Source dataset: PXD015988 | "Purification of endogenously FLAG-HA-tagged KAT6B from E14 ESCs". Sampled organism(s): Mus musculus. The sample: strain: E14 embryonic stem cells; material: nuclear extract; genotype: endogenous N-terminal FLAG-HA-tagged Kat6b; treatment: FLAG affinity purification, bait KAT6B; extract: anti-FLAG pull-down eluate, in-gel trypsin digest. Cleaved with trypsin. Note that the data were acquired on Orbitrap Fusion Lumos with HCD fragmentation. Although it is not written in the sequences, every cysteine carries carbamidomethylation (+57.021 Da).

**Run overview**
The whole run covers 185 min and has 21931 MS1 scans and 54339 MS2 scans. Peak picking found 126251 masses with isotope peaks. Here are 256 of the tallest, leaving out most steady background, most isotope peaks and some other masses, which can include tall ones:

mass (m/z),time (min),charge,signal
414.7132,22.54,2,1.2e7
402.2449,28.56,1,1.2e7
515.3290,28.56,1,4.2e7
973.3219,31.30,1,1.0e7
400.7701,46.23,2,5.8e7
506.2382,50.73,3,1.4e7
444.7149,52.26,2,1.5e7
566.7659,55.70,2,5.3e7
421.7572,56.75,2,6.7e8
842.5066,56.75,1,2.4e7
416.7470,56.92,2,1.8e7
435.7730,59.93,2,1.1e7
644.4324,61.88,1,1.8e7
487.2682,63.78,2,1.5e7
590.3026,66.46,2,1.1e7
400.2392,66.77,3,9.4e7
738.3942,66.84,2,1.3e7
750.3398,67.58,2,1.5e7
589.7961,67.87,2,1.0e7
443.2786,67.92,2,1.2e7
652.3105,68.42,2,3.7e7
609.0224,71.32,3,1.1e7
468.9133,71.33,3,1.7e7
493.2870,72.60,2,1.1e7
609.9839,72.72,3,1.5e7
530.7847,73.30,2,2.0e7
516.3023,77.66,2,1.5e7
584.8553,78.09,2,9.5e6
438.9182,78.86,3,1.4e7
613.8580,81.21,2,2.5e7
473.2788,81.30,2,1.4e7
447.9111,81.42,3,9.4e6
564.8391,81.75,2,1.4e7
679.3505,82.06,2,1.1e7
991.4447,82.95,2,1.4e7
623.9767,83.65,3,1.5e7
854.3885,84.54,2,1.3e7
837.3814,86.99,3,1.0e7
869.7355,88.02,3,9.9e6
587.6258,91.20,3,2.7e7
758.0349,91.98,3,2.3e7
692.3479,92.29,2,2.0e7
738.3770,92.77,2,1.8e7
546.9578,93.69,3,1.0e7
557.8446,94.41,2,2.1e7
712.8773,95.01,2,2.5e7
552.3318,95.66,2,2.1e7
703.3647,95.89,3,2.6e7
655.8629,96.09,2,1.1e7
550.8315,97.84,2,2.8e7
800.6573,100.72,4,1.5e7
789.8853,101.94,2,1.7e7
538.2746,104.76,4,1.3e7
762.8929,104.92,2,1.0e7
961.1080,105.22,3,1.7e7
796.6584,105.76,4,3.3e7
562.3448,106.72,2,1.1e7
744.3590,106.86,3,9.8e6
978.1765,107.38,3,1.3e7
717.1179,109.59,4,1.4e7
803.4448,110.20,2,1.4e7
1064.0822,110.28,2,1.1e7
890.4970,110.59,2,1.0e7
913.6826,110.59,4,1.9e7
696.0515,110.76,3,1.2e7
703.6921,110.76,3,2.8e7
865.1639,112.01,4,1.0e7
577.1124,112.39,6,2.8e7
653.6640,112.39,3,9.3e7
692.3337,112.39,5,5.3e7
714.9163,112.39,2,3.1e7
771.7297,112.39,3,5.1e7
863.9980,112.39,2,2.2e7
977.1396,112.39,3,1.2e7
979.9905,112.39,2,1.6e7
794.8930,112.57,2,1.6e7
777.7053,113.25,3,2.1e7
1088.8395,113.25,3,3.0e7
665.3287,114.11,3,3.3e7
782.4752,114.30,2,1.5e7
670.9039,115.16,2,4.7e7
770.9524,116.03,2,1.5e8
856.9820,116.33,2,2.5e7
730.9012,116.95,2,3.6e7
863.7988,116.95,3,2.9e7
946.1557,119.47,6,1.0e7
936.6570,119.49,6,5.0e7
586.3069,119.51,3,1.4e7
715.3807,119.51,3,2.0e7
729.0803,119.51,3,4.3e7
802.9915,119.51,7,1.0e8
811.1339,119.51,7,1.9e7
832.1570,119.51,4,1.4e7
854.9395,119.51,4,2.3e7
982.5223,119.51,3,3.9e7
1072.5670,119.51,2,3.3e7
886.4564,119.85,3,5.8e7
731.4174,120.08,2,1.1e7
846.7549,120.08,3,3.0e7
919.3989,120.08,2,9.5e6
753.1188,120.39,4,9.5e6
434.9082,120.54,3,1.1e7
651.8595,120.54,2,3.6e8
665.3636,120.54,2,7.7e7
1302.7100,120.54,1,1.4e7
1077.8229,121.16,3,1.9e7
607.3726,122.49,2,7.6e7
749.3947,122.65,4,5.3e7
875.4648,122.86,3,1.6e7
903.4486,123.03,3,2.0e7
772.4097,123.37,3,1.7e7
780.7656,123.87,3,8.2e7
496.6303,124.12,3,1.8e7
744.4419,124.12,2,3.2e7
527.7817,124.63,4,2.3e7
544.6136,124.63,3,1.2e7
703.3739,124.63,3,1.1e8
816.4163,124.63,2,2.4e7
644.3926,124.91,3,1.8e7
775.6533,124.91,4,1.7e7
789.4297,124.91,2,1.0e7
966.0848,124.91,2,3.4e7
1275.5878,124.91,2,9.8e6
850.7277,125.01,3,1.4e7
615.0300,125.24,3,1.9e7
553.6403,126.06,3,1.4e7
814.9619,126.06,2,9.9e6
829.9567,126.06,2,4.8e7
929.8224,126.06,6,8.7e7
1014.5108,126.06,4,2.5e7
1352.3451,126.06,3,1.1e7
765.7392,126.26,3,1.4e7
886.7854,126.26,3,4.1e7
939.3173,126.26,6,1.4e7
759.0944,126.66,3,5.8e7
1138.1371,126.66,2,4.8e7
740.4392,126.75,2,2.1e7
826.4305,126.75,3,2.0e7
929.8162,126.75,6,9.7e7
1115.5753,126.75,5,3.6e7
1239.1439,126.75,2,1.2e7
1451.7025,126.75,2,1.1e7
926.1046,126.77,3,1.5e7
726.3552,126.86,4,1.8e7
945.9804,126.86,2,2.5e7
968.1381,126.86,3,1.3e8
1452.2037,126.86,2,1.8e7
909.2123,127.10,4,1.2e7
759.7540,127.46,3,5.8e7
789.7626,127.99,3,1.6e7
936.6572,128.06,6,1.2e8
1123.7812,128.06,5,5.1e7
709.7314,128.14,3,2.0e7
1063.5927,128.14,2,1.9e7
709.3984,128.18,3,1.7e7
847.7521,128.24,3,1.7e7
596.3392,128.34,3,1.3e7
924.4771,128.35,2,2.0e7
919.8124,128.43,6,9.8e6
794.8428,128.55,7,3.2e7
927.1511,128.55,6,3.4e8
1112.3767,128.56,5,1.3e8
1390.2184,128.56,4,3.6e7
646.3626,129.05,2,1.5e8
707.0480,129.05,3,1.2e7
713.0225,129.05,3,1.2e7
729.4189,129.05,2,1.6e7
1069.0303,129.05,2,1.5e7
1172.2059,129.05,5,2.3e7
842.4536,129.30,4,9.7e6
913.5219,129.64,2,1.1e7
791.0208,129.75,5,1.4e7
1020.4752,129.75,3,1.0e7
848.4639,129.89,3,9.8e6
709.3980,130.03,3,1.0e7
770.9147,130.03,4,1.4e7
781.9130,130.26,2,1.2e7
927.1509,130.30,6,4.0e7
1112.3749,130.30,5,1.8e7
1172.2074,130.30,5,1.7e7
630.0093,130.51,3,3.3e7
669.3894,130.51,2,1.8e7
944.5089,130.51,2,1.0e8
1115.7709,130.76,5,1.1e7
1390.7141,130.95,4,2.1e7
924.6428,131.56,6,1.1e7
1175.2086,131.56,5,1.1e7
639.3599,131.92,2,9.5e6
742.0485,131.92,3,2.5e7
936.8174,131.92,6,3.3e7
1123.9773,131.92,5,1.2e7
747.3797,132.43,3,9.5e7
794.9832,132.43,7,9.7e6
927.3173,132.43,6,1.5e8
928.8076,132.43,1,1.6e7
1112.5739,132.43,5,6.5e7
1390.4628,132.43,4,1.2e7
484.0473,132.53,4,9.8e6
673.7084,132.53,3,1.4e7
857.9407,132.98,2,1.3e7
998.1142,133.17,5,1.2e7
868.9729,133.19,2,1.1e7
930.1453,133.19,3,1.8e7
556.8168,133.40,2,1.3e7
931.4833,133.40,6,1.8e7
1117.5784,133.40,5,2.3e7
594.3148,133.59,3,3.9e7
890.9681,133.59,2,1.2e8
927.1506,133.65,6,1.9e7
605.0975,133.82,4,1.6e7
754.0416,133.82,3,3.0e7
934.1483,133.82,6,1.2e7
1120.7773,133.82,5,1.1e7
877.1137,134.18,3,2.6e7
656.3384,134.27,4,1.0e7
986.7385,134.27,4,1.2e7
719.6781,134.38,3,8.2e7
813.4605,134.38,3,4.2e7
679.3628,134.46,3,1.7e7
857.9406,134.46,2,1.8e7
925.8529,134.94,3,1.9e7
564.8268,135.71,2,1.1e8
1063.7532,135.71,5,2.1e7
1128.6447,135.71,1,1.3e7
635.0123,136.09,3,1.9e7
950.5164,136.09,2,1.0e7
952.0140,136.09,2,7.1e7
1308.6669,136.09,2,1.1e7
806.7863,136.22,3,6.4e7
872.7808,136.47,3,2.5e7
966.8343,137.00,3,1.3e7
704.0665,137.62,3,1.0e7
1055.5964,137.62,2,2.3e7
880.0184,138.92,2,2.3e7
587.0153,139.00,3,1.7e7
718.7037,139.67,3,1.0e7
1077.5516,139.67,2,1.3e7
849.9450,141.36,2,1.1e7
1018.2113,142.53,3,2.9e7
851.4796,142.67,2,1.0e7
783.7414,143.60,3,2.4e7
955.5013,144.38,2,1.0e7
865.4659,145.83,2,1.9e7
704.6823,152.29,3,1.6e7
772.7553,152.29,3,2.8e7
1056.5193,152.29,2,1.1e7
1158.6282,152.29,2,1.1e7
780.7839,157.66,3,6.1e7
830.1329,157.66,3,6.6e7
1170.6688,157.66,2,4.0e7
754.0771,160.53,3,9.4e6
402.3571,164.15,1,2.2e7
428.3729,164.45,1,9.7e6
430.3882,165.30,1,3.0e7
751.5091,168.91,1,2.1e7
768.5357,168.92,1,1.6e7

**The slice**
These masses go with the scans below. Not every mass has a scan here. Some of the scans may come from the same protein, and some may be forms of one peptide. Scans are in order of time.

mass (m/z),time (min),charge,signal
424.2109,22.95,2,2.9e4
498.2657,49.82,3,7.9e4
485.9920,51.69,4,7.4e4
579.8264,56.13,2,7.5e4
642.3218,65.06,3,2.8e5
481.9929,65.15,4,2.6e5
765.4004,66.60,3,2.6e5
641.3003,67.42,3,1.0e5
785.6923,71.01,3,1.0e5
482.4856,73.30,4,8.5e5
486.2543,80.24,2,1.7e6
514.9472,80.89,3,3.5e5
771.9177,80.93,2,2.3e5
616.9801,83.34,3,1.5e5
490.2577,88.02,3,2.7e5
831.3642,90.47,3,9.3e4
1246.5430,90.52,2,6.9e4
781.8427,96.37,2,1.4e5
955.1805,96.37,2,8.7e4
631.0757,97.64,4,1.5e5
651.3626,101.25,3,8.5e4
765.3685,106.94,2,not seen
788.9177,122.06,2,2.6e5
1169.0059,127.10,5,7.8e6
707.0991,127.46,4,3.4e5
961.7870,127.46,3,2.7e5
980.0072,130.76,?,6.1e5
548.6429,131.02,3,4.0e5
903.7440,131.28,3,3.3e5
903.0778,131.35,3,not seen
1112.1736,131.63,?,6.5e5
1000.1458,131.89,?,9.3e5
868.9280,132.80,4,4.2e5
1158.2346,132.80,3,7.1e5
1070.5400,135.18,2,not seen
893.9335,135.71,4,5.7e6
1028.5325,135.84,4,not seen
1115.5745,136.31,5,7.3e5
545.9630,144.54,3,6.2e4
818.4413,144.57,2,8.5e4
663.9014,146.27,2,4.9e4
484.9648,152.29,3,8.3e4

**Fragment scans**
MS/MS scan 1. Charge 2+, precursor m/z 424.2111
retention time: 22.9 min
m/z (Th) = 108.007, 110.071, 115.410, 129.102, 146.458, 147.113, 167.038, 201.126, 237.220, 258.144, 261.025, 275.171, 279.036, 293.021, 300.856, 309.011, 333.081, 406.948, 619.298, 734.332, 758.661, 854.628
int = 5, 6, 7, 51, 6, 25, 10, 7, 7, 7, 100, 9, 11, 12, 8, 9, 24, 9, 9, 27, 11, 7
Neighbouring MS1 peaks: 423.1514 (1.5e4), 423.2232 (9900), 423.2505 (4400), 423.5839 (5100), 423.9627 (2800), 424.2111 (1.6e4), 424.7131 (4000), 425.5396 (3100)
Identified fragments: {"147.113": "y1", "275.171": "y2", "619.298": "y5", "734.332": "y6", "129.102": "y1-H2O", "258.144": "y2-NH3", "201.126": "a2"}
Leading candidate: IDNETQK
Confidence: 90%
Not ruled out: n/a

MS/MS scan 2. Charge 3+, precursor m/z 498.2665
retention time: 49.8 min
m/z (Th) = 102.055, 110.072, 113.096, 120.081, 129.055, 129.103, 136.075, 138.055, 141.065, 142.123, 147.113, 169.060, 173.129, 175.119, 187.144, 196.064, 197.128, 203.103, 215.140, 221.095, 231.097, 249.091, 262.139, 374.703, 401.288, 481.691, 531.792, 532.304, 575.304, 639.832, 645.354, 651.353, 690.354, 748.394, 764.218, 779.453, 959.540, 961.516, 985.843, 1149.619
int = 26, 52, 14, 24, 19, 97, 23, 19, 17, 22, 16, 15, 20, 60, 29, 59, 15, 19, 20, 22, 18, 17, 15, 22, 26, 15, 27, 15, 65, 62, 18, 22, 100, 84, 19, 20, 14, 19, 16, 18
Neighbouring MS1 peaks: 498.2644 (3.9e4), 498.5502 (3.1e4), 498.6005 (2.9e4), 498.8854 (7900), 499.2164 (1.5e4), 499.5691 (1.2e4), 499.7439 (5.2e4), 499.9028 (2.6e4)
Identified fragments: {"175.119": "y1", "401.288": "y3", "645.354": "y5", "961.516": "y8", "531.792": "y9(2+)", "1149.619": "y10", "575.304": "y10(2+)", "639.832": "y11(2+)", "690.354": "y12(2+)", "215.140": "b2", "197.128": "b2-H2O", "187.144": "a2", "102.055": "immonium E"}
Leading candidate: ITESTSTKEDLLR
Confidence: 99%
Not ruled out: n/a
Protein: Cohesin subunit SA-2 (Stag2, O35638)

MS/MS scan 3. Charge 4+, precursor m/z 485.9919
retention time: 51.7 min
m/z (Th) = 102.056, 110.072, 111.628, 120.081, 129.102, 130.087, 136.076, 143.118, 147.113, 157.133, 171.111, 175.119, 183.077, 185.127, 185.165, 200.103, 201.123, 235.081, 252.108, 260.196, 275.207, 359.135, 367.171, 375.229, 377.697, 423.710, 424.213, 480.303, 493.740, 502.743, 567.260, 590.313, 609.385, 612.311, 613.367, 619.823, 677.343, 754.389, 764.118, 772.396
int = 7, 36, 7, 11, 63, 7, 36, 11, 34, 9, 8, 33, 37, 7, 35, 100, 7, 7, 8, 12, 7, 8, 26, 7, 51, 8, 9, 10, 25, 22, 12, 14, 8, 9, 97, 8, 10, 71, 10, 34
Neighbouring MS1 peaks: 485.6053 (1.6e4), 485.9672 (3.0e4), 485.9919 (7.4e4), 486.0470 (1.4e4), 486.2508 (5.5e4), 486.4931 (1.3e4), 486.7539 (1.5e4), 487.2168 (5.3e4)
Identified fragments: {"147.113": "y1", "260.196": "y2", "590.313": "y5", "677.343": "y6", "252.108": "b2", "367.171": "b7(2+)", "423.710": "b8(2+)", "502.743": "b10(2+)", "129.102": "y1-H2O", "130.087": "y1-NH3", "235.081": "b2-NH3", "493.740": "b10-H2O(2+)", "567.260": "b11-H2O(2+)", "110.072": "immonium H"}
Leading candidate: NHAVSSHIASM[+15.9949]LSSQDLK
Confidence: 99%
Not ruled out: n/a
Protein: E3 ubiquitin-protein ligase TRIP12 (Trip12, G5E870)

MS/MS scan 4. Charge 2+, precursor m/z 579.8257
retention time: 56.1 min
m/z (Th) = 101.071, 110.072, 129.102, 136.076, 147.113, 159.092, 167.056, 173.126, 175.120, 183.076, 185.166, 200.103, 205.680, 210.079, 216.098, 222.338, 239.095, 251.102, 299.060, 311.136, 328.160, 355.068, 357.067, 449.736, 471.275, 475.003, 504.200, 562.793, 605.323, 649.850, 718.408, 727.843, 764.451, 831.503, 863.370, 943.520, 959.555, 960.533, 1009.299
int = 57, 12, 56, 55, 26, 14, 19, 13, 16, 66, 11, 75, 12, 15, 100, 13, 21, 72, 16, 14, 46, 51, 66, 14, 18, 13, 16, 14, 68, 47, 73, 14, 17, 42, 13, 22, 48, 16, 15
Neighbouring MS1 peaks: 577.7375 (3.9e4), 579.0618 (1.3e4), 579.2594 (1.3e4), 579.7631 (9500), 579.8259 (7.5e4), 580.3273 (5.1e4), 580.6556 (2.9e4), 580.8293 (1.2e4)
Identified fragments: {"147.113": "y1", "605.323": "y6", "718.408": "y7", "831.503": "y8", "959.555": "y9", "200.103": "b2", "328.160": "b3", "129.102": "y1-H2O", "471.275": "y9-H2O(2+)", "183.076": "b2-NH3", "311.136": "b3-NH3", "101.071": "immonium Q"}
Leading candidate: AQQLLSSGNLK
Confidence: 99%
Not ruled out: n/a
Protein: Lysine-specific demethylase 5B (Kdm5b, Q80Y84)

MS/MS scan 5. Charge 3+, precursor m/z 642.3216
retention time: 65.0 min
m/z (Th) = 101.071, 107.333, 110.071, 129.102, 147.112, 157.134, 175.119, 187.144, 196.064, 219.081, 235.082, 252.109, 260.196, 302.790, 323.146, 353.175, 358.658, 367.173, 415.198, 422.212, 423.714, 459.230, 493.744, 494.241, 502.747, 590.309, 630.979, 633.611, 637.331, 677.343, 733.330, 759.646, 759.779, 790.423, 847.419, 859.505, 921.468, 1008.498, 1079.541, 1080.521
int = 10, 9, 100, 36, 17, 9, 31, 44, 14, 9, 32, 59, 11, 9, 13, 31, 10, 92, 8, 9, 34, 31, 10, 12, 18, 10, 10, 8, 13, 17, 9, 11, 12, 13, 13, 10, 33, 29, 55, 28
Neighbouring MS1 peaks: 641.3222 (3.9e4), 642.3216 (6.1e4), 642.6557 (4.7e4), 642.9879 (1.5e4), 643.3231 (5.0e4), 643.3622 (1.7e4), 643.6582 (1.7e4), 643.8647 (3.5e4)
Relative to scan 3, the neutral mass is about 16.00 Da lighter. Recurring here: scan 3's b2, b7(2+), b8(2+), b10(2+), y1, y2, y5 and y6.
Identified fragments: {"147.112": "y1", "260.196": "y2", "590.309": "y5", "677.343": "y6", "790.423": "y7", "921.468": "y8", "1008.498": "y9", "1079.541": "y10", "252.109": "b2", "323.146": "b3", "422.212": "b4", "733.330": "b7", "367.173": "b7(2+)", "423.714": "b8(2+)", "459.230": "b9(2+)", "502.747": "b10(2+)", "129.102": "y1-H2O", "235.082": "b2-NH3", "358.658": "b7-NH3(2+)", "415.198": "b8-NH3(2+)", "493.744": "b10-H2O(2+)", "494.241": "b10-NH3(2+)", "219.081": "int. SM", "101.071": "immonium Q", "110.071": "immonium H"}
Leading candidate: NHAVSSHIASMLSSQDLK
Confidence: 99%
Not ruled out: n/a
Protein: E3 ubiquitin-protein ligase TRIP12 (Trip12, G5E870)

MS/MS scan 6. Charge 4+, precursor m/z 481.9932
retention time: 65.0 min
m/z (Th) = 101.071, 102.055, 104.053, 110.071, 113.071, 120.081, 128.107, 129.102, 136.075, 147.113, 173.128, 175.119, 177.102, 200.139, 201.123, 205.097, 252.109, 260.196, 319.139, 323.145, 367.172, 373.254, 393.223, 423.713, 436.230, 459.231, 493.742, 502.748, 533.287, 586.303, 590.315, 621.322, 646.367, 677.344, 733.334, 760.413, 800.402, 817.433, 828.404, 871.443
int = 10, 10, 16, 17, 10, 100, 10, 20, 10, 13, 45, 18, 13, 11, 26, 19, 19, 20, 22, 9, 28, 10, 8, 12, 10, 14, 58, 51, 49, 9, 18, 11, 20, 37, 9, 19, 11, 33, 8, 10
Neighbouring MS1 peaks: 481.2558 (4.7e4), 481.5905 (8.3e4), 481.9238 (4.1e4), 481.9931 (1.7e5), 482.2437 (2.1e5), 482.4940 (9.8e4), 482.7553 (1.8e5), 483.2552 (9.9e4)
Same neutral mass as scan 5, at another charge and at about the same time. Shared peaks include that scan's b7(2+), b8(2+), b9(2+), b10(2+), y1, y2, y5 and y6.
Identified fragments: {"147.113": "y1", "260.196": "y2", "590.315": "y5", "677.344": "y6", "252.109": "b2", "323.145": "b3", "733.334": "b7", "367.172": "b7(2+)", "423.713": "b8(2+)", "459.231": "b9(2+)", "502.748": "b10(2+)", "129.102": "y1-H2O", "828.404": "b8-H2O", "493.742": "b10-H2O(2+)", "101.071": "immonium Q", "104.053": "immonium M", "110.071": "immonium H"}
Leading candidate: NHAVSSHIASMLSSQDLK
Confidence: 99%
Not ruled out: n/a
Protein: E3 ubiquitin-protein ligase TRIP12 (Trip12, G5E870)
Probable second peptide in the scan: FGNICVVR (2+), giving y1 175.119, b2 205.097, b3 319.139, y3 373.254, y4 533.287, y5 646.367, y6 760.413, y7 817.433

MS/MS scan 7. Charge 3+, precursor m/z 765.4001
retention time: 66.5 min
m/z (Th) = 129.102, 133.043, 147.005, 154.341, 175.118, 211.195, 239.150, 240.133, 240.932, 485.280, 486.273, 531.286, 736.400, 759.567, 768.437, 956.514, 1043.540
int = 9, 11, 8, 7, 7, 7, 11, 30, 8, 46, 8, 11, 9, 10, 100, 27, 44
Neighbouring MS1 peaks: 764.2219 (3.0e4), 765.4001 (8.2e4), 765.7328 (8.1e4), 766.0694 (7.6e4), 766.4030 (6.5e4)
Identified fragments: {"175.118": "y1", "485.280": "y5", "768.437": "y8", "956.514": "y10", "1043.540": "y11", "239.150": "b2-H2O", "240.133": "b2-NH3", "736.400": "b8-NH3", "133.043": "immonium C(cam)"}
Leading candidate: QKPTGIGAPAACVSSTPSVPAAAR
Confidence: 60%
Not ruled out: n/a
Protein: Symplekin (Sympk, Q80X82), if the peptide is right

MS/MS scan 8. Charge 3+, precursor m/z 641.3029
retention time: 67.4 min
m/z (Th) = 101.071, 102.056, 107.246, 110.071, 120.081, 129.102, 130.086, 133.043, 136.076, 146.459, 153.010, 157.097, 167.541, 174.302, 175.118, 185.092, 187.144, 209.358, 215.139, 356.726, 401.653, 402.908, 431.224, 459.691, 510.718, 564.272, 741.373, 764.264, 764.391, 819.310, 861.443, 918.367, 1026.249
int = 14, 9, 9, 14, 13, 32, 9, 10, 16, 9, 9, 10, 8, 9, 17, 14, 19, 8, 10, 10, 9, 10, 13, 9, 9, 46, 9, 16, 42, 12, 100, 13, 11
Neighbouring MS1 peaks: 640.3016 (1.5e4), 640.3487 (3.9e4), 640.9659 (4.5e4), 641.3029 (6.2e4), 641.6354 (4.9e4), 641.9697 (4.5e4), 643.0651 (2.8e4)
Identified fragments: {"175.118": "y1", "564.272": "y5", "764.391": "y7", "861.443": "y8", "431.224": "y8(2+)", "819.310": "b7", "918.367": "b8", "459.691": "b8(2+)", "157.097": "int. PS-CO", "185.092": "int. PS", "101.071": "immonium Q", "110.071": "immonium H", "120.081": "immonium F", "133.043": "immonium C(cam)"}
Leading candidate: DAFHTSCVAAPSISQSSR with an M+1 precursor
Confidence: 90%
Not ruled out: n/a
Protein: Lysine-specific demethylase 5B (Kdm5b, Q80Y84)

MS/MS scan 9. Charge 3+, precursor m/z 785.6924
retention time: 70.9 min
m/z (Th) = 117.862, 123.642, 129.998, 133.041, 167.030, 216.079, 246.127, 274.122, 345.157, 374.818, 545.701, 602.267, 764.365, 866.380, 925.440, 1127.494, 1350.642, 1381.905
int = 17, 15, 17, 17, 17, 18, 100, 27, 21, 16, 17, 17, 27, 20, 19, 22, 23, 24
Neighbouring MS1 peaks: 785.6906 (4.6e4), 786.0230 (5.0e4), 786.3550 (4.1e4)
Identified fragments: {"925.440": "y8", "1350.642": "y12", "274.122": "b2", "345.157": "b3", "602.267": "b5", "133.041": "a1", "246.127": "a2"}
Leading candidate: CLAQECNKPQEAFGFEQAAR with an M+1 precursor
Confidence: 90%
Not ruled out: n/a
Protein: Lysine-specific demethylase 5B (Kdm5b, Q80Y84)

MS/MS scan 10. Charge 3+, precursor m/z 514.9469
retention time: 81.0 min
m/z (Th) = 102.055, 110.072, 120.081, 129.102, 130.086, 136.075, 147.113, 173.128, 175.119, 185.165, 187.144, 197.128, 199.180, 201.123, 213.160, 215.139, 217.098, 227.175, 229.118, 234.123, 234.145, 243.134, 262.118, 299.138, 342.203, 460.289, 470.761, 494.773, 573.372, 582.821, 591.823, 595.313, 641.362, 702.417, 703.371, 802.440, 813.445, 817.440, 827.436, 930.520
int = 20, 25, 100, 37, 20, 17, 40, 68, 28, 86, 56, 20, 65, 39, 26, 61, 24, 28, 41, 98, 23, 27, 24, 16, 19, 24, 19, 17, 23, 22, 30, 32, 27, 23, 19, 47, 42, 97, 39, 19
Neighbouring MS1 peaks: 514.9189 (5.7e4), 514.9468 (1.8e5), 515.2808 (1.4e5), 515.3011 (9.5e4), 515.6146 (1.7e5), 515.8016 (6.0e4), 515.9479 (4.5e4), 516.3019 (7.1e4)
Identified fragments: {"147.113": "y1", "234.145": "y2", "827.436": "y7", "470.761": "y8(2+)", "591.823": "y10(2+)", "641.362": "y11(2+)", "262.118": "b2", "129.102": "y1-H2O", "130.086": "y1-NH3", "582.821": "y10-H2O(2+)", "234.123": "a2", "342.203": "int. VEL", "102.055": "immonium E", "110.072": "immonium H", "120.081": "immonium F"}
Leading candidate: NFVELISHQQLSK
Confidence: 99%
Not ruled out: n/a
Protein: Testis-expressed protein 10 (Tex10, Q3URQ0)

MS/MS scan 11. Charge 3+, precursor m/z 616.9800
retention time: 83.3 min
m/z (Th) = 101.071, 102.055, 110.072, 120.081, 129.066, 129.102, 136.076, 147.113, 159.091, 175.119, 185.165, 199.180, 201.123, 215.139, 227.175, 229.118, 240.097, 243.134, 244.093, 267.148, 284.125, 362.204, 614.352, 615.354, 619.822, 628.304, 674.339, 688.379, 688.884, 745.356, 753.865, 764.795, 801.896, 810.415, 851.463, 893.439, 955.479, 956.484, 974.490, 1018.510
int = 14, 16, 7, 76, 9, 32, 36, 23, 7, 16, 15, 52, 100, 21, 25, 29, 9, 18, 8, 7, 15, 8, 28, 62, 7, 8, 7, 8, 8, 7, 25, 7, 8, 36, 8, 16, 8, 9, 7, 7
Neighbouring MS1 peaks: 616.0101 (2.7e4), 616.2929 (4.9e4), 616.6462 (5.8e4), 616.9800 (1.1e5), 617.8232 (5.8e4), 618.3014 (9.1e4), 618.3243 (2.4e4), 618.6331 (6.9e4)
Identified fragments: {"147.113": "y1", "362.204": "y3", "893.439": "y7", "753.865": "y12(2+)", "810.415": "y13(2+)", "229.118": "b2", "955.479": "b8", "129.102": "y1-H2O", "745.356": "y12-NH3(2+)", "801.896": "y13-NH3(2+)", "201.123": "a2", "199.180": "int. LL-CO", "227.175": "int. LL", "101.071": "immonium Q", "102.055": "immonium E", "120.081": "immonium F", "956.484": "b8+i"}
Leading candidate: DLLNRVEDFQQQSQK with an M+1 precursor
Confidence: 80%
Not ruled out: n/a
Protein: Lysine-specific demethylase 5B (Kdm5b, Q80Y84), if the peptide is right

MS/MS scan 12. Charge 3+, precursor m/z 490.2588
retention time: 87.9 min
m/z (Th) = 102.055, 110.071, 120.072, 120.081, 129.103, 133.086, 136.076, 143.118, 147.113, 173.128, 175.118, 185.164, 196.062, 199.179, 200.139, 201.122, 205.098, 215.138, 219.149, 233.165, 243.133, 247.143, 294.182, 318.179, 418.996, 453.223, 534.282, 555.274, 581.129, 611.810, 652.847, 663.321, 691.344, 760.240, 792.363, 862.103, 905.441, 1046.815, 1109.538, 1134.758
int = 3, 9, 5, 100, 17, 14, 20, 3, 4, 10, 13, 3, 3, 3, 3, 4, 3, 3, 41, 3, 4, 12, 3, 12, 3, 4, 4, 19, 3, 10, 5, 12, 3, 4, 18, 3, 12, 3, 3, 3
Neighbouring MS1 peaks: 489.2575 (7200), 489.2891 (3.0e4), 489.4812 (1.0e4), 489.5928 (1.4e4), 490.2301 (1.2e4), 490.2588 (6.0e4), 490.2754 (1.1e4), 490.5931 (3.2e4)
Identified fragments: {"175.118": "y1", "534.282": "y4", "663.321": "y5", "792.363": "y6", "905.441": "y7", "453.223": "y7(2+)", "1109.538": "y9", "555.274": "y9(2+)", "611.810": "y10(2+)", "247.143": "b2", "652.847": "y11-NH3(2+)", "219.149": "a2", "205.098": "int. GF", "215.138": "int. IE-CO", "243.133": "int. IE", "318.179": "int. IGF", "102.055": "immonium E", "120.081": "immonium F"}
Leading candidate: FVIGFIEEACKR
Confidence: 99%
Not ruled out: n/a
Protein: Symplekin (Sympk, Q80X82)

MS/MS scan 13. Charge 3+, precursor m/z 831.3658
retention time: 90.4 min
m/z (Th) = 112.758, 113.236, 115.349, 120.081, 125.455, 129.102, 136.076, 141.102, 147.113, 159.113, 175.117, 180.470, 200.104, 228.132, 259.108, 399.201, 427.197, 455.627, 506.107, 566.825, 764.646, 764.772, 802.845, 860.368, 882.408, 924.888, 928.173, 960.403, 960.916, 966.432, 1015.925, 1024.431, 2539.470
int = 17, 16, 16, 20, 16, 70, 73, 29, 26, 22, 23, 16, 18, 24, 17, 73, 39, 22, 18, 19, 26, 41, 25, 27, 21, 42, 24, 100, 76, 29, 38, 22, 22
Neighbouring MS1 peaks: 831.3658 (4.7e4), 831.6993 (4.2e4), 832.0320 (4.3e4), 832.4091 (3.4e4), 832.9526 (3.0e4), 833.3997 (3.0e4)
Identified fragments: {"175.117": "y1", "802.845": "y14(2+)", "860.368": "y15(2+)", "924.888": "y16(2+)", "960.403": "y17(2+)", "1024.431": "y18(2+)", "259.108": "b2", "1015.925": "y18-NH3(2+)", "427.197": "b4-H2O", "120.081": "immonium F"}
Leading candidate: [-17.0265]-QFSVQAEDERESTDDESNPLGR
Confidence: 90%
Not ruled out: n/a
Protein: E3 ubiquitin-protein ligase TRIP12 (Trip12, G5E870)

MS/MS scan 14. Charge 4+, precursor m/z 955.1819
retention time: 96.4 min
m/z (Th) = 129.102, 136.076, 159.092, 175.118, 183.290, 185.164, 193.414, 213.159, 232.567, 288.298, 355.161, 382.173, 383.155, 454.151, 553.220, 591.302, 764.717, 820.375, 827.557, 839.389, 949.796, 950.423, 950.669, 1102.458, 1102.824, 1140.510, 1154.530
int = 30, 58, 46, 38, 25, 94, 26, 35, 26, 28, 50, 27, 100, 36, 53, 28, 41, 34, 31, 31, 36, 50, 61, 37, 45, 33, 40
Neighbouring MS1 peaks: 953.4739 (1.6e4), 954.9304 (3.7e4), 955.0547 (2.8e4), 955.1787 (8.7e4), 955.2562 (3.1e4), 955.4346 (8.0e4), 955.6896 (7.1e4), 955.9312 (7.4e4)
Identified fragments: none made
Leading candidate: no reliable match

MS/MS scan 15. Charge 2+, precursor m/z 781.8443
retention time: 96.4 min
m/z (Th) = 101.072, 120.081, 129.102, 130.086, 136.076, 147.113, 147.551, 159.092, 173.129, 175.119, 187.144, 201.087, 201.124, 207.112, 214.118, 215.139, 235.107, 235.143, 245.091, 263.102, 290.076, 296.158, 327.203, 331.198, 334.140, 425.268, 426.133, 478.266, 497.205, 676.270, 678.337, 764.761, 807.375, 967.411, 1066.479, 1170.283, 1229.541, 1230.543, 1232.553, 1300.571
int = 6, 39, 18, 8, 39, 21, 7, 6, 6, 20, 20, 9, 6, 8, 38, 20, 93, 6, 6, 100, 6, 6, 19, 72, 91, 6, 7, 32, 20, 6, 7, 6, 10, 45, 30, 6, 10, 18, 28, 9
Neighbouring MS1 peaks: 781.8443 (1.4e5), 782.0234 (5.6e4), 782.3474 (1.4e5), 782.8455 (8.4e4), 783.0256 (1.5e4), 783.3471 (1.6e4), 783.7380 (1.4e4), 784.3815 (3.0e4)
Identified fragments: {"147.113": "y1", "331.198": "y3", "478.266": "y4", "678.337": "y6", "807.375": "y7", "967.411": "y8", "1066.479": "y9", "1229.541": "y10", "1300.571": "y11", "263.102": "b2", "334.140": "b3", "497.205": "b4", "129.102": "y1-H2O", "130.086": "y1-NH3", "245.091": "b2-H2O", "235.107": "a2", "201.087": "int. EA", "290.076": "int. CE", "120.081": "immonium F", "136.076": "immonium Y"}
Leading candidate: DFAYVCEAEFPSK
Confidence: 99%
Not ruled out: n/a
Protein: Transcription factor AP-2 gamma (Tfap2c, Q61312)

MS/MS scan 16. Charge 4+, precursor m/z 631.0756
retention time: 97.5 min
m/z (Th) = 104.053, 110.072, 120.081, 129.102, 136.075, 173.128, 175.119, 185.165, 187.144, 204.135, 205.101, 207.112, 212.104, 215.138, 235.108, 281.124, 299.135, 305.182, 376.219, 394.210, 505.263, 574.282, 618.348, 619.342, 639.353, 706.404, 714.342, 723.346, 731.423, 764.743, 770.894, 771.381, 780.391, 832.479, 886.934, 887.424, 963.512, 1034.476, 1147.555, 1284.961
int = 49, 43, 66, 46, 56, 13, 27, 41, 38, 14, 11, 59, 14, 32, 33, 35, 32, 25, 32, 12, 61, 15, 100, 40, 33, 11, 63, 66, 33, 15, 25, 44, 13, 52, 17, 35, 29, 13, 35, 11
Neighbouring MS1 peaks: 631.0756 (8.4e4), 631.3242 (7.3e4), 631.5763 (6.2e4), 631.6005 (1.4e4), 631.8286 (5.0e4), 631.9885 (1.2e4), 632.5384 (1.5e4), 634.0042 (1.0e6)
Identified fragments: {"204.135": "y2", "305.182": "y3", "376.219": "y4", "505.263": "y5", "618.348": "y6", "731.423": "y7", "832.479": "y8", "963.512": "y9", "639.353": "y12(2+)", "235.108": "b2", "1034.476": "b9", "1147.555": "b10", "574.282": "b10(2+)", "723.346": "b13(2+)", "129.102": "y1-H2O", "714.342": "b13-H2O(2+)", "770.894": "b14-H2O(2+)", "771.381": "b14-NH3(2+)", "886.934": "b16-H2O(2+)", "887.424": "b16-NH3(2+)", "207.112": "a2", "187.144": "int. TI-CO", "212.104": "int. PN", "215.138": "int. TI", "281.124": "int. PNS-H2O", "299.135": "int. PNS", "104.053": "immonium M", "110.072": "immonium H", "120.081": "immonium F"}
Leading candidate: SFTPHQQAHIPNSIMTILEATGK
Confidence: 99%
Not ruled out: n/a
Protein: Symplekin (Sympk, Q80X82)

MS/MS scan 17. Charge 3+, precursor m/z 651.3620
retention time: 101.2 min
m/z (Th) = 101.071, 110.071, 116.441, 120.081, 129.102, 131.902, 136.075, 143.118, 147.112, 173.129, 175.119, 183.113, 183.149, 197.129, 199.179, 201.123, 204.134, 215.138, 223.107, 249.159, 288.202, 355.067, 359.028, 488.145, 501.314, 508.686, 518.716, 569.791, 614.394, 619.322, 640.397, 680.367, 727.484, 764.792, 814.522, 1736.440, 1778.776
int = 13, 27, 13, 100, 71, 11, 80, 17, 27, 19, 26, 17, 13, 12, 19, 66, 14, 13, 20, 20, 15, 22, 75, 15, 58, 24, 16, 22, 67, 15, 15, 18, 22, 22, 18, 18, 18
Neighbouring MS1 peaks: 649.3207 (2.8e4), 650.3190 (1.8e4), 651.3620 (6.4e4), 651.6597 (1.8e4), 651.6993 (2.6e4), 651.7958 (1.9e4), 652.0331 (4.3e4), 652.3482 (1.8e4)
Identified fragments: {"175.119": "y1", "288.202": "y2", "501.314": "y5", "614.394": "y6", "727.484": "y7", "814.522": "y8", "680.367": "b6", "569.791": "b10(2+)"}
Leading candidate: RLSPPECLNASLLGGVLR
Confidence: 90%
Not ruled out: n/a
Protein: Transcription factor AP-2 gamma (Tfap2c, Q61312) (or a close relative)

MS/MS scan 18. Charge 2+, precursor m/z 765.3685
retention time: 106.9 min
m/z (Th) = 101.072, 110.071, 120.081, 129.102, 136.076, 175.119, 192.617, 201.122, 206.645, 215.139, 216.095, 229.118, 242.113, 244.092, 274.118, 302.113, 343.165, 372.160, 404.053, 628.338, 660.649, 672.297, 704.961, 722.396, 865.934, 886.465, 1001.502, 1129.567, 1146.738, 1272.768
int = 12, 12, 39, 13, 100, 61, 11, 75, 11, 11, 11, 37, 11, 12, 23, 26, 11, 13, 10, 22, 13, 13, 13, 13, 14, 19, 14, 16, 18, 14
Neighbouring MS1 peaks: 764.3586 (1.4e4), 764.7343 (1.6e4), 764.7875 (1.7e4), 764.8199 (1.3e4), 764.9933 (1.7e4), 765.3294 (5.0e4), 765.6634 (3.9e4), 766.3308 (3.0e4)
Identified fragments: {"175.119": "y1", "886.465": "y9", "1001.502": "y10", "1129.567": "y11", "302.113": "b2", "274.118": "a2", "101.072": "immonium Q"}
Leading candidate: DWVQDVDALQAGGR
Confidence: 90%
Not ruled out: n/a
Protein: Lysine-specific demethylase 5B (Kdm5b, Q80Y84)

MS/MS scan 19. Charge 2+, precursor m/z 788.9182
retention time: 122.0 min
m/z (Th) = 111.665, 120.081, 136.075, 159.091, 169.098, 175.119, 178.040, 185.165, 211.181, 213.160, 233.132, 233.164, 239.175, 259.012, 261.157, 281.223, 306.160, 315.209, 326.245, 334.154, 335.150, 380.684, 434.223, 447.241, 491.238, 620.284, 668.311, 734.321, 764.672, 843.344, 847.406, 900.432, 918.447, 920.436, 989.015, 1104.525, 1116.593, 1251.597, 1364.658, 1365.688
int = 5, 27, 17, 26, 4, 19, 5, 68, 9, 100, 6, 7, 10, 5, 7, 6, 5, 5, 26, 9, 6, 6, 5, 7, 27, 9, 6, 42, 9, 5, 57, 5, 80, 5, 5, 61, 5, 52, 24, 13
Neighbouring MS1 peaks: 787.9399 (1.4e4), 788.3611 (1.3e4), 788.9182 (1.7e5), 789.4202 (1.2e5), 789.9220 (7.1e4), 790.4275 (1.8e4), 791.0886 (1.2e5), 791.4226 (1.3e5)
Identified fragments: {"175.119": "y1", "335.150": "y2", "434.223": "y3", "491.238": "y4", "620.284": "y5", "734.321": "y6", "847.406": "y7", "918.447": "y8", "1104.525": "y9", "1251.597": "y10", "1364.658": "y11", "213.160": "b2", "326.245": "b3", "900.432": "y8-H2O", "185.165": "a2", "233.164": "int. IF-CO", "261.157": "int. IF", "306.160": "int. FW-CO", "334.154": "int. FW", "447.241": "int. IFW", "120.081": "immonium F", "159.091": "immonium W"}
Leading candidate: LVIFWALNEGVCR
Confidence: 99%
Not ruled out: n/a
Protein: E3 ubiquitin-protein ligase TRIP12 (Trip12, G5E870)

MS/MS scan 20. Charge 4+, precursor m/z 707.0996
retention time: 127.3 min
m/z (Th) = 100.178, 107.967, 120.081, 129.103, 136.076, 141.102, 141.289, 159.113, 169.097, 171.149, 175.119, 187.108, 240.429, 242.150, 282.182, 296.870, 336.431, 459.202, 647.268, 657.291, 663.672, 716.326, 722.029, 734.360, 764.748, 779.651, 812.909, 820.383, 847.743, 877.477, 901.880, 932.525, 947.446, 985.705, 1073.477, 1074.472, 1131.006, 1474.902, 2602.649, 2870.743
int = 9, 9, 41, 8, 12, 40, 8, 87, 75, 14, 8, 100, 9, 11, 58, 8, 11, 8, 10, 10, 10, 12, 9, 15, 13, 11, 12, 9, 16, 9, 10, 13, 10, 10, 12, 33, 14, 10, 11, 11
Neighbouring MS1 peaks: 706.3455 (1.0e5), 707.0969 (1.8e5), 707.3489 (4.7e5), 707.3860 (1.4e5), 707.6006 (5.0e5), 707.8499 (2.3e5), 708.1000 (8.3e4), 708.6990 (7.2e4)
Identified fragments: {"175.119": "y1", "657.291": "y5", "459.202": "y7(2+)", "647.268": "y10(2+)", "1073.477": "y17(2+)", "187.108": "b2", "169.097": "b2-H2O", "159.113": "a2", "242.150": "int. LQ", "282.182": "int. PAL", "120.081": "immonium F"}
Leading candidate: SVVPALITLLQMEHNFDIM[+15.9949]NHACR
Confidence: 85%
Not ruled out: n/a
Protein: E3 ubiquitin-protein ligase TRIP12 (Trip12, G5E870)

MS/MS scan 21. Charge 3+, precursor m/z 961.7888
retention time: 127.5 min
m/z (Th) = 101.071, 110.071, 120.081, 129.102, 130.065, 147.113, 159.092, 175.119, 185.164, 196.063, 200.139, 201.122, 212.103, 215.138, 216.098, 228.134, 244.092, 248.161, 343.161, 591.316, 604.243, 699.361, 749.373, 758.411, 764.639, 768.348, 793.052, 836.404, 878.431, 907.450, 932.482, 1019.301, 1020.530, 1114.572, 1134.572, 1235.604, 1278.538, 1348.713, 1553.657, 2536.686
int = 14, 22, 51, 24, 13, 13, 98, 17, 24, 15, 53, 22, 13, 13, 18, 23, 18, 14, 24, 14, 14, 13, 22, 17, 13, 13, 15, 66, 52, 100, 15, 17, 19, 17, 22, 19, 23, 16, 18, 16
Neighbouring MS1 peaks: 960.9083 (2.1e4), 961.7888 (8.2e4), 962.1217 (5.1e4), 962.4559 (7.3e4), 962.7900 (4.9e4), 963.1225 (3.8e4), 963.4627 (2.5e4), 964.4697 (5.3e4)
Identified fragments: {"147.113": "y1", "248.161": "y2", "591.316": "y5", "749.373": "y7", "836.404": "y8", "907.450": "y9", "1020.530": "y10", "1134.572": "y11", "1235.604": "y12", "1348.713": "y13", "244.092": "b2", "1278.538": "b11", "129.102": "y1-H2O", "216.098": "a2", "200.139": "int. NI-CO", "215.138": "int. TL", "228.134": "int. NI", "101.071": "immonium Q", "120.081": "immonium F", "159.092": "immonium W"}
Leading candidate: NENCTLQFEAAWALTNIASGTSQQTK
Confidence: 90%
Not ruled out: n/a
Protein: Importin subunit alpha-7 (Kpna6, O35345)

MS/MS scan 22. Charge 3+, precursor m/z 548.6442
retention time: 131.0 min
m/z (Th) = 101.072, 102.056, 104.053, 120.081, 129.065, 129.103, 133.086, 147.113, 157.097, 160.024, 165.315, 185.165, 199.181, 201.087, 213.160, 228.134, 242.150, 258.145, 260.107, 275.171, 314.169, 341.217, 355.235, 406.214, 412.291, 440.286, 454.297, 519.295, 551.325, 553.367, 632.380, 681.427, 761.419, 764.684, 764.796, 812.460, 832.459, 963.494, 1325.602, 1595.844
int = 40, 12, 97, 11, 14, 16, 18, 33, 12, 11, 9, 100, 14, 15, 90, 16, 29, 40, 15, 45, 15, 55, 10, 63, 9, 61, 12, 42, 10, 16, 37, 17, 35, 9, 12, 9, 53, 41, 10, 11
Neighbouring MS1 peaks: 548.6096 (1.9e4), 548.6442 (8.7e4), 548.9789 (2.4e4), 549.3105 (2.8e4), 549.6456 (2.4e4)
Identified fragments: {"147.113": "y1", "275.171": "y2", "406.214": "y3", "519.295": "y4", "632.380": "y5", "761.419": "y6", "832.459": "y7", "963.494": "y8", "213.160": "b2", "440.286": "b5", "553.367": "b6", "681.427": "b7", "129.103": "y1-H2O", "258.145": "y2-NH3", "185.165": "a2", "412.291": "a5", "129.065": "int. GA", "157.097": "int. VG", "201.087": "int. AE", "228.134": "int. VGA", "242.150": "int. LQ", "260.107": "int. QM", "314.169": "int. AEI", "341.217": "int. VGAL", "101.072": "immonium Q", "102.056": "immonium E", "104.053": "immonium M"}
Leading candidate: IVVGALQMAEILMQK
Confidence: 99%
Not ruled out: n/a
Protein: E3 ubiquitin-protein ligase TRIP12 (Trip12, G5E870)

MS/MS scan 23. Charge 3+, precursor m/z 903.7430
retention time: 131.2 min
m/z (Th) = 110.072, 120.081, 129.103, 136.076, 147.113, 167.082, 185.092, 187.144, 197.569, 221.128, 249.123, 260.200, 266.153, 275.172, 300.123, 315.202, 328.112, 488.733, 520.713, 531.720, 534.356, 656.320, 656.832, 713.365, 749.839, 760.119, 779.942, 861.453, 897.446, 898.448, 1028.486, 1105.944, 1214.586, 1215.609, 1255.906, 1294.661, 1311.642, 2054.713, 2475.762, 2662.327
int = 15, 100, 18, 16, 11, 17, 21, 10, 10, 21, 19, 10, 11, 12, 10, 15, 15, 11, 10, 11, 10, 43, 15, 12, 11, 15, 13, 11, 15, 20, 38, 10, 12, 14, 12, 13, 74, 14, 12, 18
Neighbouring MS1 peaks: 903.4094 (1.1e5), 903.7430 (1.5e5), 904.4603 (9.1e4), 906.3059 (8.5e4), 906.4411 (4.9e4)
Identified fragments: {"147.113": "y1", "260.200": "y2", "897.446": "y7", "1028.486": "y8", "1214.586": "y10", "1311.642": "y11", "656.320": "y11(2+)", "249.123": "b2", "129.103": "y1-H2O", "221.128": "a2", "167.082": "int. PS-H2O", "185.092": "int. PS", "328.112": "int. N[+0.9840]PD", "120.081": "immonium F", "136.076": "immonium Y", "898.448": "y7+i"}
Leading candidate: TFESTEN[+0.9840]PDDFLPSVMTCVNYLK with an M+1 precursor
Confidence: 60%
Not ruled out: TFESTENPDDFLPSVMTCVNYLK with an M+2 precursor, probability 25%
Either deamidation, or the instrument picked a heavier isotope.
Protein: E3 ubiquitin-protein ligase TRIP12 (Trip12, G5E870)

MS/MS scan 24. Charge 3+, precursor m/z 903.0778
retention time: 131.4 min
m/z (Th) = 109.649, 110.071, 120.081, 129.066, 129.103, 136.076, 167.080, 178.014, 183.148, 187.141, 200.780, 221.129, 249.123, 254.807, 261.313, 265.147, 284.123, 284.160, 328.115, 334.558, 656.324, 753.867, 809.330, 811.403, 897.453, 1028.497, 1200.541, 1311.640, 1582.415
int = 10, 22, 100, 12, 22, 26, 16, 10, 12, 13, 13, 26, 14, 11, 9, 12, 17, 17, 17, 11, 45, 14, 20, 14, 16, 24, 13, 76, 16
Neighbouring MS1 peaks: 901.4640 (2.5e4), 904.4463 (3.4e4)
Identified fragments: {"897.453": "y7", "1028.497": "y8", "1311.640": "y11", "656.324": "y11(2+)", "249.123": "b2", "809.330": "b7", "129.103": "y1-H2O", "221.129": "a2", "284.160": "int. PSV", "328.115": "int. PDD", "120.081": "immonium F", "136.076": "immonium Y"}
Leading candidate: TFESTENPDDFLPSVMTCVNYLK
Confidence: 60%
Not ruled out: n/a
Protein: E3 ubiquitin-protein ligase TRIP12 (Trip12, G5E870), if the peptide is right

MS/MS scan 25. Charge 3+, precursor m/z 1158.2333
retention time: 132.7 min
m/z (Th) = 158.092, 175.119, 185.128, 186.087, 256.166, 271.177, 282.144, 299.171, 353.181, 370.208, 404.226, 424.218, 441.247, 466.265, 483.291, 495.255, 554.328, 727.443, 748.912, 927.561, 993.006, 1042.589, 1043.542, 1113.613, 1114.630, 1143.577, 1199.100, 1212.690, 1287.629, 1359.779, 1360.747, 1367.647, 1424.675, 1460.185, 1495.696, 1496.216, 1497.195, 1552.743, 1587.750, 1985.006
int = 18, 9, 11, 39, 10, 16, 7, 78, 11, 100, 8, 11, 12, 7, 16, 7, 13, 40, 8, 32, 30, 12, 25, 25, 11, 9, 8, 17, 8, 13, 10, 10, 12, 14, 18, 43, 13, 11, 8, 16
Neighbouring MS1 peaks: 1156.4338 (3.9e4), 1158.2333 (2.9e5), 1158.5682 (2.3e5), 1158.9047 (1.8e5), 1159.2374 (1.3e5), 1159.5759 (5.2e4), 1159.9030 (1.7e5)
Identified fragments: {"175.119": "y1", "404.226": "y3", "727.443": "y6", "927.561": "y8", "1042.589": "y9", "1113.613": "y10", "1212.690": "y11", "1359.779": "y12", "748.912": "y13(2+)", "1985.006": "y17", "993.006": "y17(2+)", "1043.542": "y18(2+)", "1143.577": "y20(2+)", "1287.629": "y22(2+)", "1367.647": "y23(2+)", "1424.675": "y24(2+)", "1460.185": "y25(2+)", "1495.696": "y26(2+)", "1587.750": "y28(2+)", "186.087": "b2", "299.171": "b3", "370.208": "b4", "483.291": "b5", "554.328": "b6", "1199.100": "y21-NH3(2+)", "282.144": "b3-NH3", "353.181": "b4-NH3", "466.265": "b5-NH3", "158.092": "a2", "271.177": "a3", "185.128": "int. AL", "256.166": "int. ALA"}
Leading candidate: NALAIAANCCQSITPDEFHFVADSLPLLTQR
Confidence: 99%
Not ruled out: n/a
Protein: E3 ubiquitin-protein ligase TRIP12 (Trip12, G5E870)

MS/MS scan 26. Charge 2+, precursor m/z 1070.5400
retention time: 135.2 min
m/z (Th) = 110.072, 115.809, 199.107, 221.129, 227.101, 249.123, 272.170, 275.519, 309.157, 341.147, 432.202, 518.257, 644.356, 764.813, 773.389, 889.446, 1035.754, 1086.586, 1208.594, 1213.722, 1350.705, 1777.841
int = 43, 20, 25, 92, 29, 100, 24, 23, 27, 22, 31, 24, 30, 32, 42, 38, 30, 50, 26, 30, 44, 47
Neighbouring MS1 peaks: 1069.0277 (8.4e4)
Identified fragments: {"272.170": "y2", "432.202": "y3", "644.356": "y5", "773.389": "y6", "1086.586": "y9", "1350.705": "y11", "889.446": "y15(2+)", "249.123": "b2", "221.129": "a2", "199.107": "int. PE-CO", "227.101": "int. PE", "341.147": "int. PEN"}
Leading candidate: TFLPENSTYSLLEVLCPR with an M+1 precursor
Confidence: 90%
Not ruled out: n/a
Protein: Lysine-specific demethylase 5B (Kdm5b, Q80Y84)

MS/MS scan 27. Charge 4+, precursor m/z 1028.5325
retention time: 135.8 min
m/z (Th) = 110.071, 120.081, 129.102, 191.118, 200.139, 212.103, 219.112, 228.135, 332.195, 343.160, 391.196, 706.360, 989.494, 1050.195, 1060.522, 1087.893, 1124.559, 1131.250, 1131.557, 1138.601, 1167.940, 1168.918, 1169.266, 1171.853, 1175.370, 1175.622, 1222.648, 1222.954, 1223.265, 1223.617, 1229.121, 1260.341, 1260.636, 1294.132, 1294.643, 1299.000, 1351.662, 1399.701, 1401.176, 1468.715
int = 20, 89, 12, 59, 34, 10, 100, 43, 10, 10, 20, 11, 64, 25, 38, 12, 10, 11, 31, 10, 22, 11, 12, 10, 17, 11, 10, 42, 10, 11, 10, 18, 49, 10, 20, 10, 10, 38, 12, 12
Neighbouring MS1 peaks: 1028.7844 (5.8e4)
Identified fragments: {"706.360": "y6", "989.494": "y8", "1060.522": "y9", "1131.557": "y10", "1294.132": "y24(2+)", "1399.701": "y26(2+)", "1167.940": "y32(3+)", "219.112": "b2", "332.195": "b3", "1169.266": "b32(3+)", "129.102": "y1-H2O", "191.118": "a2", "200.139": "int. LN-CO", "212.103": "int. PN", "228.135": "int. LN", "391.196": "int. LNY", "110.071": "immonium H", "120.081": "immonium F", "1294.643": "y24(2+)+i"}
Leading candidate: FALNYLQLLVHPNPPSVLFGADKDTEVAAPWTEETVK with an M+1 precursor
Confidence: 25%
Not ruled out: FALNYLQLLVHPN[+0.9840]PPSVLFGADKDTEVAAPWTEETVK, probability 15%; FALN[+0.9840]YLQLLVHPNPPSVLFGADKDTEVAAPWTEETVK, probability 10%; FALNYLQ[+0.9840]LLVHPNPPSVLFGADKDTEVAAPWTEETVK, probability 10%
Protein: Symplekin (Sympk, Q80X82), if the peptide is right

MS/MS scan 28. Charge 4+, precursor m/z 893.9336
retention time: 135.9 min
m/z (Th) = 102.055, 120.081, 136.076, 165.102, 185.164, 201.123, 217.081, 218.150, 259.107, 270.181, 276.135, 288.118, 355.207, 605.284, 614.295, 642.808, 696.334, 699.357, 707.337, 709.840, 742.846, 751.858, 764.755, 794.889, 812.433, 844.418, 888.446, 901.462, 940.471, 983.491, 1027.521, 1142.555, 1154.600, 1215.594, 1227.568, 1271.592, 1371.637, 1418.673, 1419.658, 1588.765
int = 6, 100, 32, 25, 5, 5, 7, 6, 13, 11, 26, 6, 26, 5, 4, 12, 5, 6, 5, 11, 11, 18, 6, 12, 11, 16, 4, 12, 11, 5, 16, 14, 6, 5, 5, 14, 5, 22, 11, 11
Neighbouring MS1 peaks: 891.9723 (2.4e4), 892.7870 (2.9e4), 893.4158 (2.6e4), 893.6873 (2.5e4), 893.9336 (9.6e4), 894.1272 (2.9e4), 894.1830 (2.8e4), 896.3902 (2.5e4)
Identified fragments: none made
Leading candidate: unknown

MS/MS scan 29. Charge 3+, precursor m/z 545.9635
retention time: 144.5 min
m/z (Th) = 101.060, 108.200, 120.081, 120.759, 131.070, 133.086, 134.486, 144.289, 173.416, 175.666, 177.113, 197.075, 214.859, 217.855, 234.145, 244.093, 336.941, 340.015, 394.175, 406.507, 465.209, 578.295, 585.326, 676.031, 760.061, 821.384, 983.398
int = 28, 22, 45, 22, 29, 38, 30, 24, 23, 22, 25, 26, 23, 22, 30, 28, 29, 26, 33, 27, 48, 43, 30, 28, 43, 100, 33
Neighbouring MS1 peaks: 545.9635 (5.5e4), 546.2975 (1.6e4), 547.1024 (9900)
Identified fragments: {"234.145": "y2", "394.175": "y3", "465.209": "y4", "578.295": "y5", "821.384": "y7", "120.081": "immonium F"}
Leading candidate: ASILAFLVNELACSK
Confidence: 90%
Not ruled out: n/a
Protein: Bromodomain adjacent to zinc finger domain protein 2B (Baz2b, A2AUY4)

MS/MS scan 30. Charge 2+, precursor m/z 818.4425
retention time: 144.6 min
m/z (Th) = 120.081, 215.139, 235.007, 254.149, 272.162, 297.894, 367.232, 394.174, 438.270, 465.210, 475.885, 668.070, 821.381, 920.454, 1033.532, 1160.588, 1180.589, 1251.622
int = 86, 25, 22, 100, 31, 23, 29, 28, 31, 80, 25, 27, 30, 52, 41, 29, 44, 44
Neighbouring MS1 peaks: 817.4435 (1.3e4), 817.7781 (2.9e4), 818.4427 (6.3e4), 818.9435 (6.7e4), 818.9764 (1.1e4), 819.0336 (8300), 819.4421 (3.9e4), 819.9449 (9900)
The same neutral mass as scan 29, in a different charge state and at about the same time. The peaks in common include that scan's y3, y4 and y7.
Identified fragments: {"394.174": "y3", "465.210": "y4", "821.381": "y7", "920.454": "y8", "1033.532": "y9", "1180.589": "y10", "1251.622": "y11", "272.162": "b3", "254.149": "b3-H2O", "367.232": "b4-H2O", "438.270": "b5-H2O", "120.081": "immonium F"}
Leading candidate: ASILAFLVNELACSK
Confidence: 99%
Not ruled out: n/a
Protein: Bromodomain adjacent to zinc finger domain protein 2B (Baz2b, A2AUY4)

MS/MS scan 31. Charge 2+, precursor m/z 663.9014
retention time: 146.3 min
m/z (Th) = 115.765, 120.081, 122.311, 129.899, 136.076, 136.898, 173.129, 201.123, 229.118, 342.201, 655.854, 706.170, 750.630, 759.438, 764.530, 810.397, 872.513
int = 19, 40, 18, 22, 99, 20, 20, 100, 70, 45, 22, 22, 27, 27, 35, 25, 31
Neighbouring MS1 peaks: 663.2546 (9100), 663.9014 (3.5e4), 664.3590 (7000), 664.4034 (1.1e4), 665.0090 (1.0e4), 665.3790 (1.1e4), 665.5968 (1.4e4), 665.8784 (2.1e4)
Identified fragments: none made
Leading candidate: no reliable match

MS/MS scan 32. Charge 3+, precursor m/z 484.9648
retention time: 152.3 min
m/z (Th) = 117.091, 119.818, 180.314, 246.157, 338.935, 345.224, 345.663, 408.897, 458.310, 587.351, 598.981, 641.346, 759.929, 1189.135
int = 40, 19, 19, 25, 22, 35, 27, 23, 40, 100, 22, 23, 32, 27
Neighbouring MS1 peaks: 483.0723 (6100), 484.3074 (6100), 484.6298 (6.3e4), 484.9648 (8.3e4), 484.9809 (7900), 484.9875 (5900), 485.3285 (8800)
Identified fragments: {"246.157": "y2", "345.224": "y3", "458.310": "y4", "587.351": "y5"}
Leading candidate: VPVLETLIELVAR with an M+1 precursor
Confidence: 90%
Not ruled out: n/a
Protein: Lysine-specific demethylase 5B (Kdm5b, Q80Y84)

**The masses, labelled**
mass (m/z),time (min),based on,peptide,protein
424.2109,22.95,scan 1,IDNETQK,-
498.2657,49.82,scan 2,ITESTSTKEDLLR,Stag2
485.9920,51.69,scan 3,NHAVSSHIASM[+15.9949]LSSQDLK,Trip12
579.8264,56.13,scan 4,AQQLLSSGNLK,Kdm5b
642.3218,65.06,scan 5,NHAVSSHIASMLSSQDLK,Trip12
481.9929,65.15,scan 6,NHAVSSHIASMLSSQDLK,Trip12
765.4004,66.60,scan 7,QKPTGIGAPAACVSSTPSVPAAAR (uncertain),"Sympk, if the peptide is right"
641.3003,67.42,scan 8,DAFHTSCVAAPSISQSSR with an M+1 precursor,Kdm5b
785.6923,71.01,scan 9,CLAQECNKPQEAFGFEQAAR with an M+1 precursor,Kdm5b
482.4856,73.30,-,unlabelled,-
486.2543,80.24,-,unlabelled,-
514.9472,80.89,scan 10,NFVELISHQQLSK,Tex10
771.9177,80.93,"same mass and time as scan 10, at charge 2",NFVELISHQQLSK,Tex10
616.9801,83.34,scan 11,DLLNRVEDFQQQSQK with an M+1 precursor (uncertain),"Kdm5b, if the peptide is right"
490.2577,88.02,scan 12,FVIGFIEEACKR,Sympk
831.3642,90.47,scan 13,[-17.0265]-QFSVQAEDERESTDDESNPLGR,Trip12
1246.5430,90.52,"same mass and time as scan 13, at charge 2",[-17.0265]-QFSVQAEDERESTDDESNPLGR,Trip12
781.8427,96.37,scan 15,DFAYVCEAEFPSK,Tfap2c
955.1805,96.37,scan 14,unlabelled,-
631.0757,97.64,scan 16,SFTPHQQAHIPNSIMTILEATGK,Sympk
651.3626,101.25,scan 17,RLSPPECLNASLLGGVLR,Tfap2c (or a close relative)
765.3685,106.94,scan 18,DWVQDVDALQAGGR,Kdm5b
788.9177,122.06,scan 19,LVIFWALNEGVCR,Trip12
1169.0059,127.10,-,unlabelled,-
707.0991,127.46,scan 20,SVVPALITLLQMEHNFDIM[+15.9949]NHACR,Trip12
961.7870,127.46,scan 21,NENCTLQFEAAWALTNIASGTSQQTK,Kpna6
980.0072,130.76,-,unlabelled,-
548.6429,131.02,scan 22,IVVGALQMAEILMQK,Trip12
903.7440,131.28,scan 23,TFESTEN[+0.9840]PDDFLPSVMTCVNYLK with an M+1 precursor (uncertain),Trip12
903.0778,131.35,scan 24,TFESTENPDDFLPSVMTCVNYLK (uncertain),"Trip12, if the peptide is right"
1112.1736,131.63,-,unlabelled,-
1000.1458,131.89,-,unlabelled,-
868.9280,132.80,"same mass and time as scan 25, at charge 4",NALAIAANCCQSITPDEFHFVADSLPLLTQR,Trip12
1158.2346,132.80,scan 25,NALAIAANCCQSITPDEFHFVADSLPLLTQR,Trip12
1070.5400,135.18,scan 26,TFLPENSTYSLLEVLCPR with an M+1 precursor,Kdm5b
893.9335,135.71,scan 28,unlabelled,-
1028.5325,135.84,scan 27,FALNYLQLLVHPNPPSVLFGADKDTEVAAPWTEETVK with an M+1 precursor (only a guess),"Sympk, if the peptide is right"
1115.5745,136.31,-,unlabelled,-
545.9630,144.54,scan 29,ASILAFLVNELACSK,Baz2b
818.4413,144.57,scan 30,ASILAFLVNELACSK,Baz2b
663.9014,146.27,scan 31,unlabelled,-
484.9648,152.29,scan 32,VPVLETLIELVAR with an M+1 precursor,Kdm5b

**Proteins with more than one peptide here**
- Scans 3, 5, 6, 13, 19, 20, 22, 23 and 25: 7 peptides of E3 ubiquitin-protein ligase TRIP12 (Trip12, G5E870). These scans cover residues 486-509, 586-616, 913-945, 1398-1419, 1857-1869 and 1975-1997 of its 2025 residues. Scan 24 may belong here too.
- Scans 4, 8, 9, 18, 26 and 32: 6 peptides of Lysine-specific demethylase 5B (Kdm5b, Q80Y84). These scans cover residues 356-375, 1019-1045, 1076-1093, 1197-1214 and 1266-1276 of its 1544 residues. Scan 11 may belong here too.
- Scans 12 and 16: 2 peptides of Symplekin (Sympk, Q80X82). These scans cover residues 91-102 and 1081-1103 of its 1288 residues. Scans 7 and 27 may belong here too.
- Scans 15 and 17: 2 peptides of Transcription factor AP-2 gamma (Tfap2c, Q61312). These scans cover residues 249-266 and 315-327 of its 449 residues. 1 of the peptides could also come from a close relative.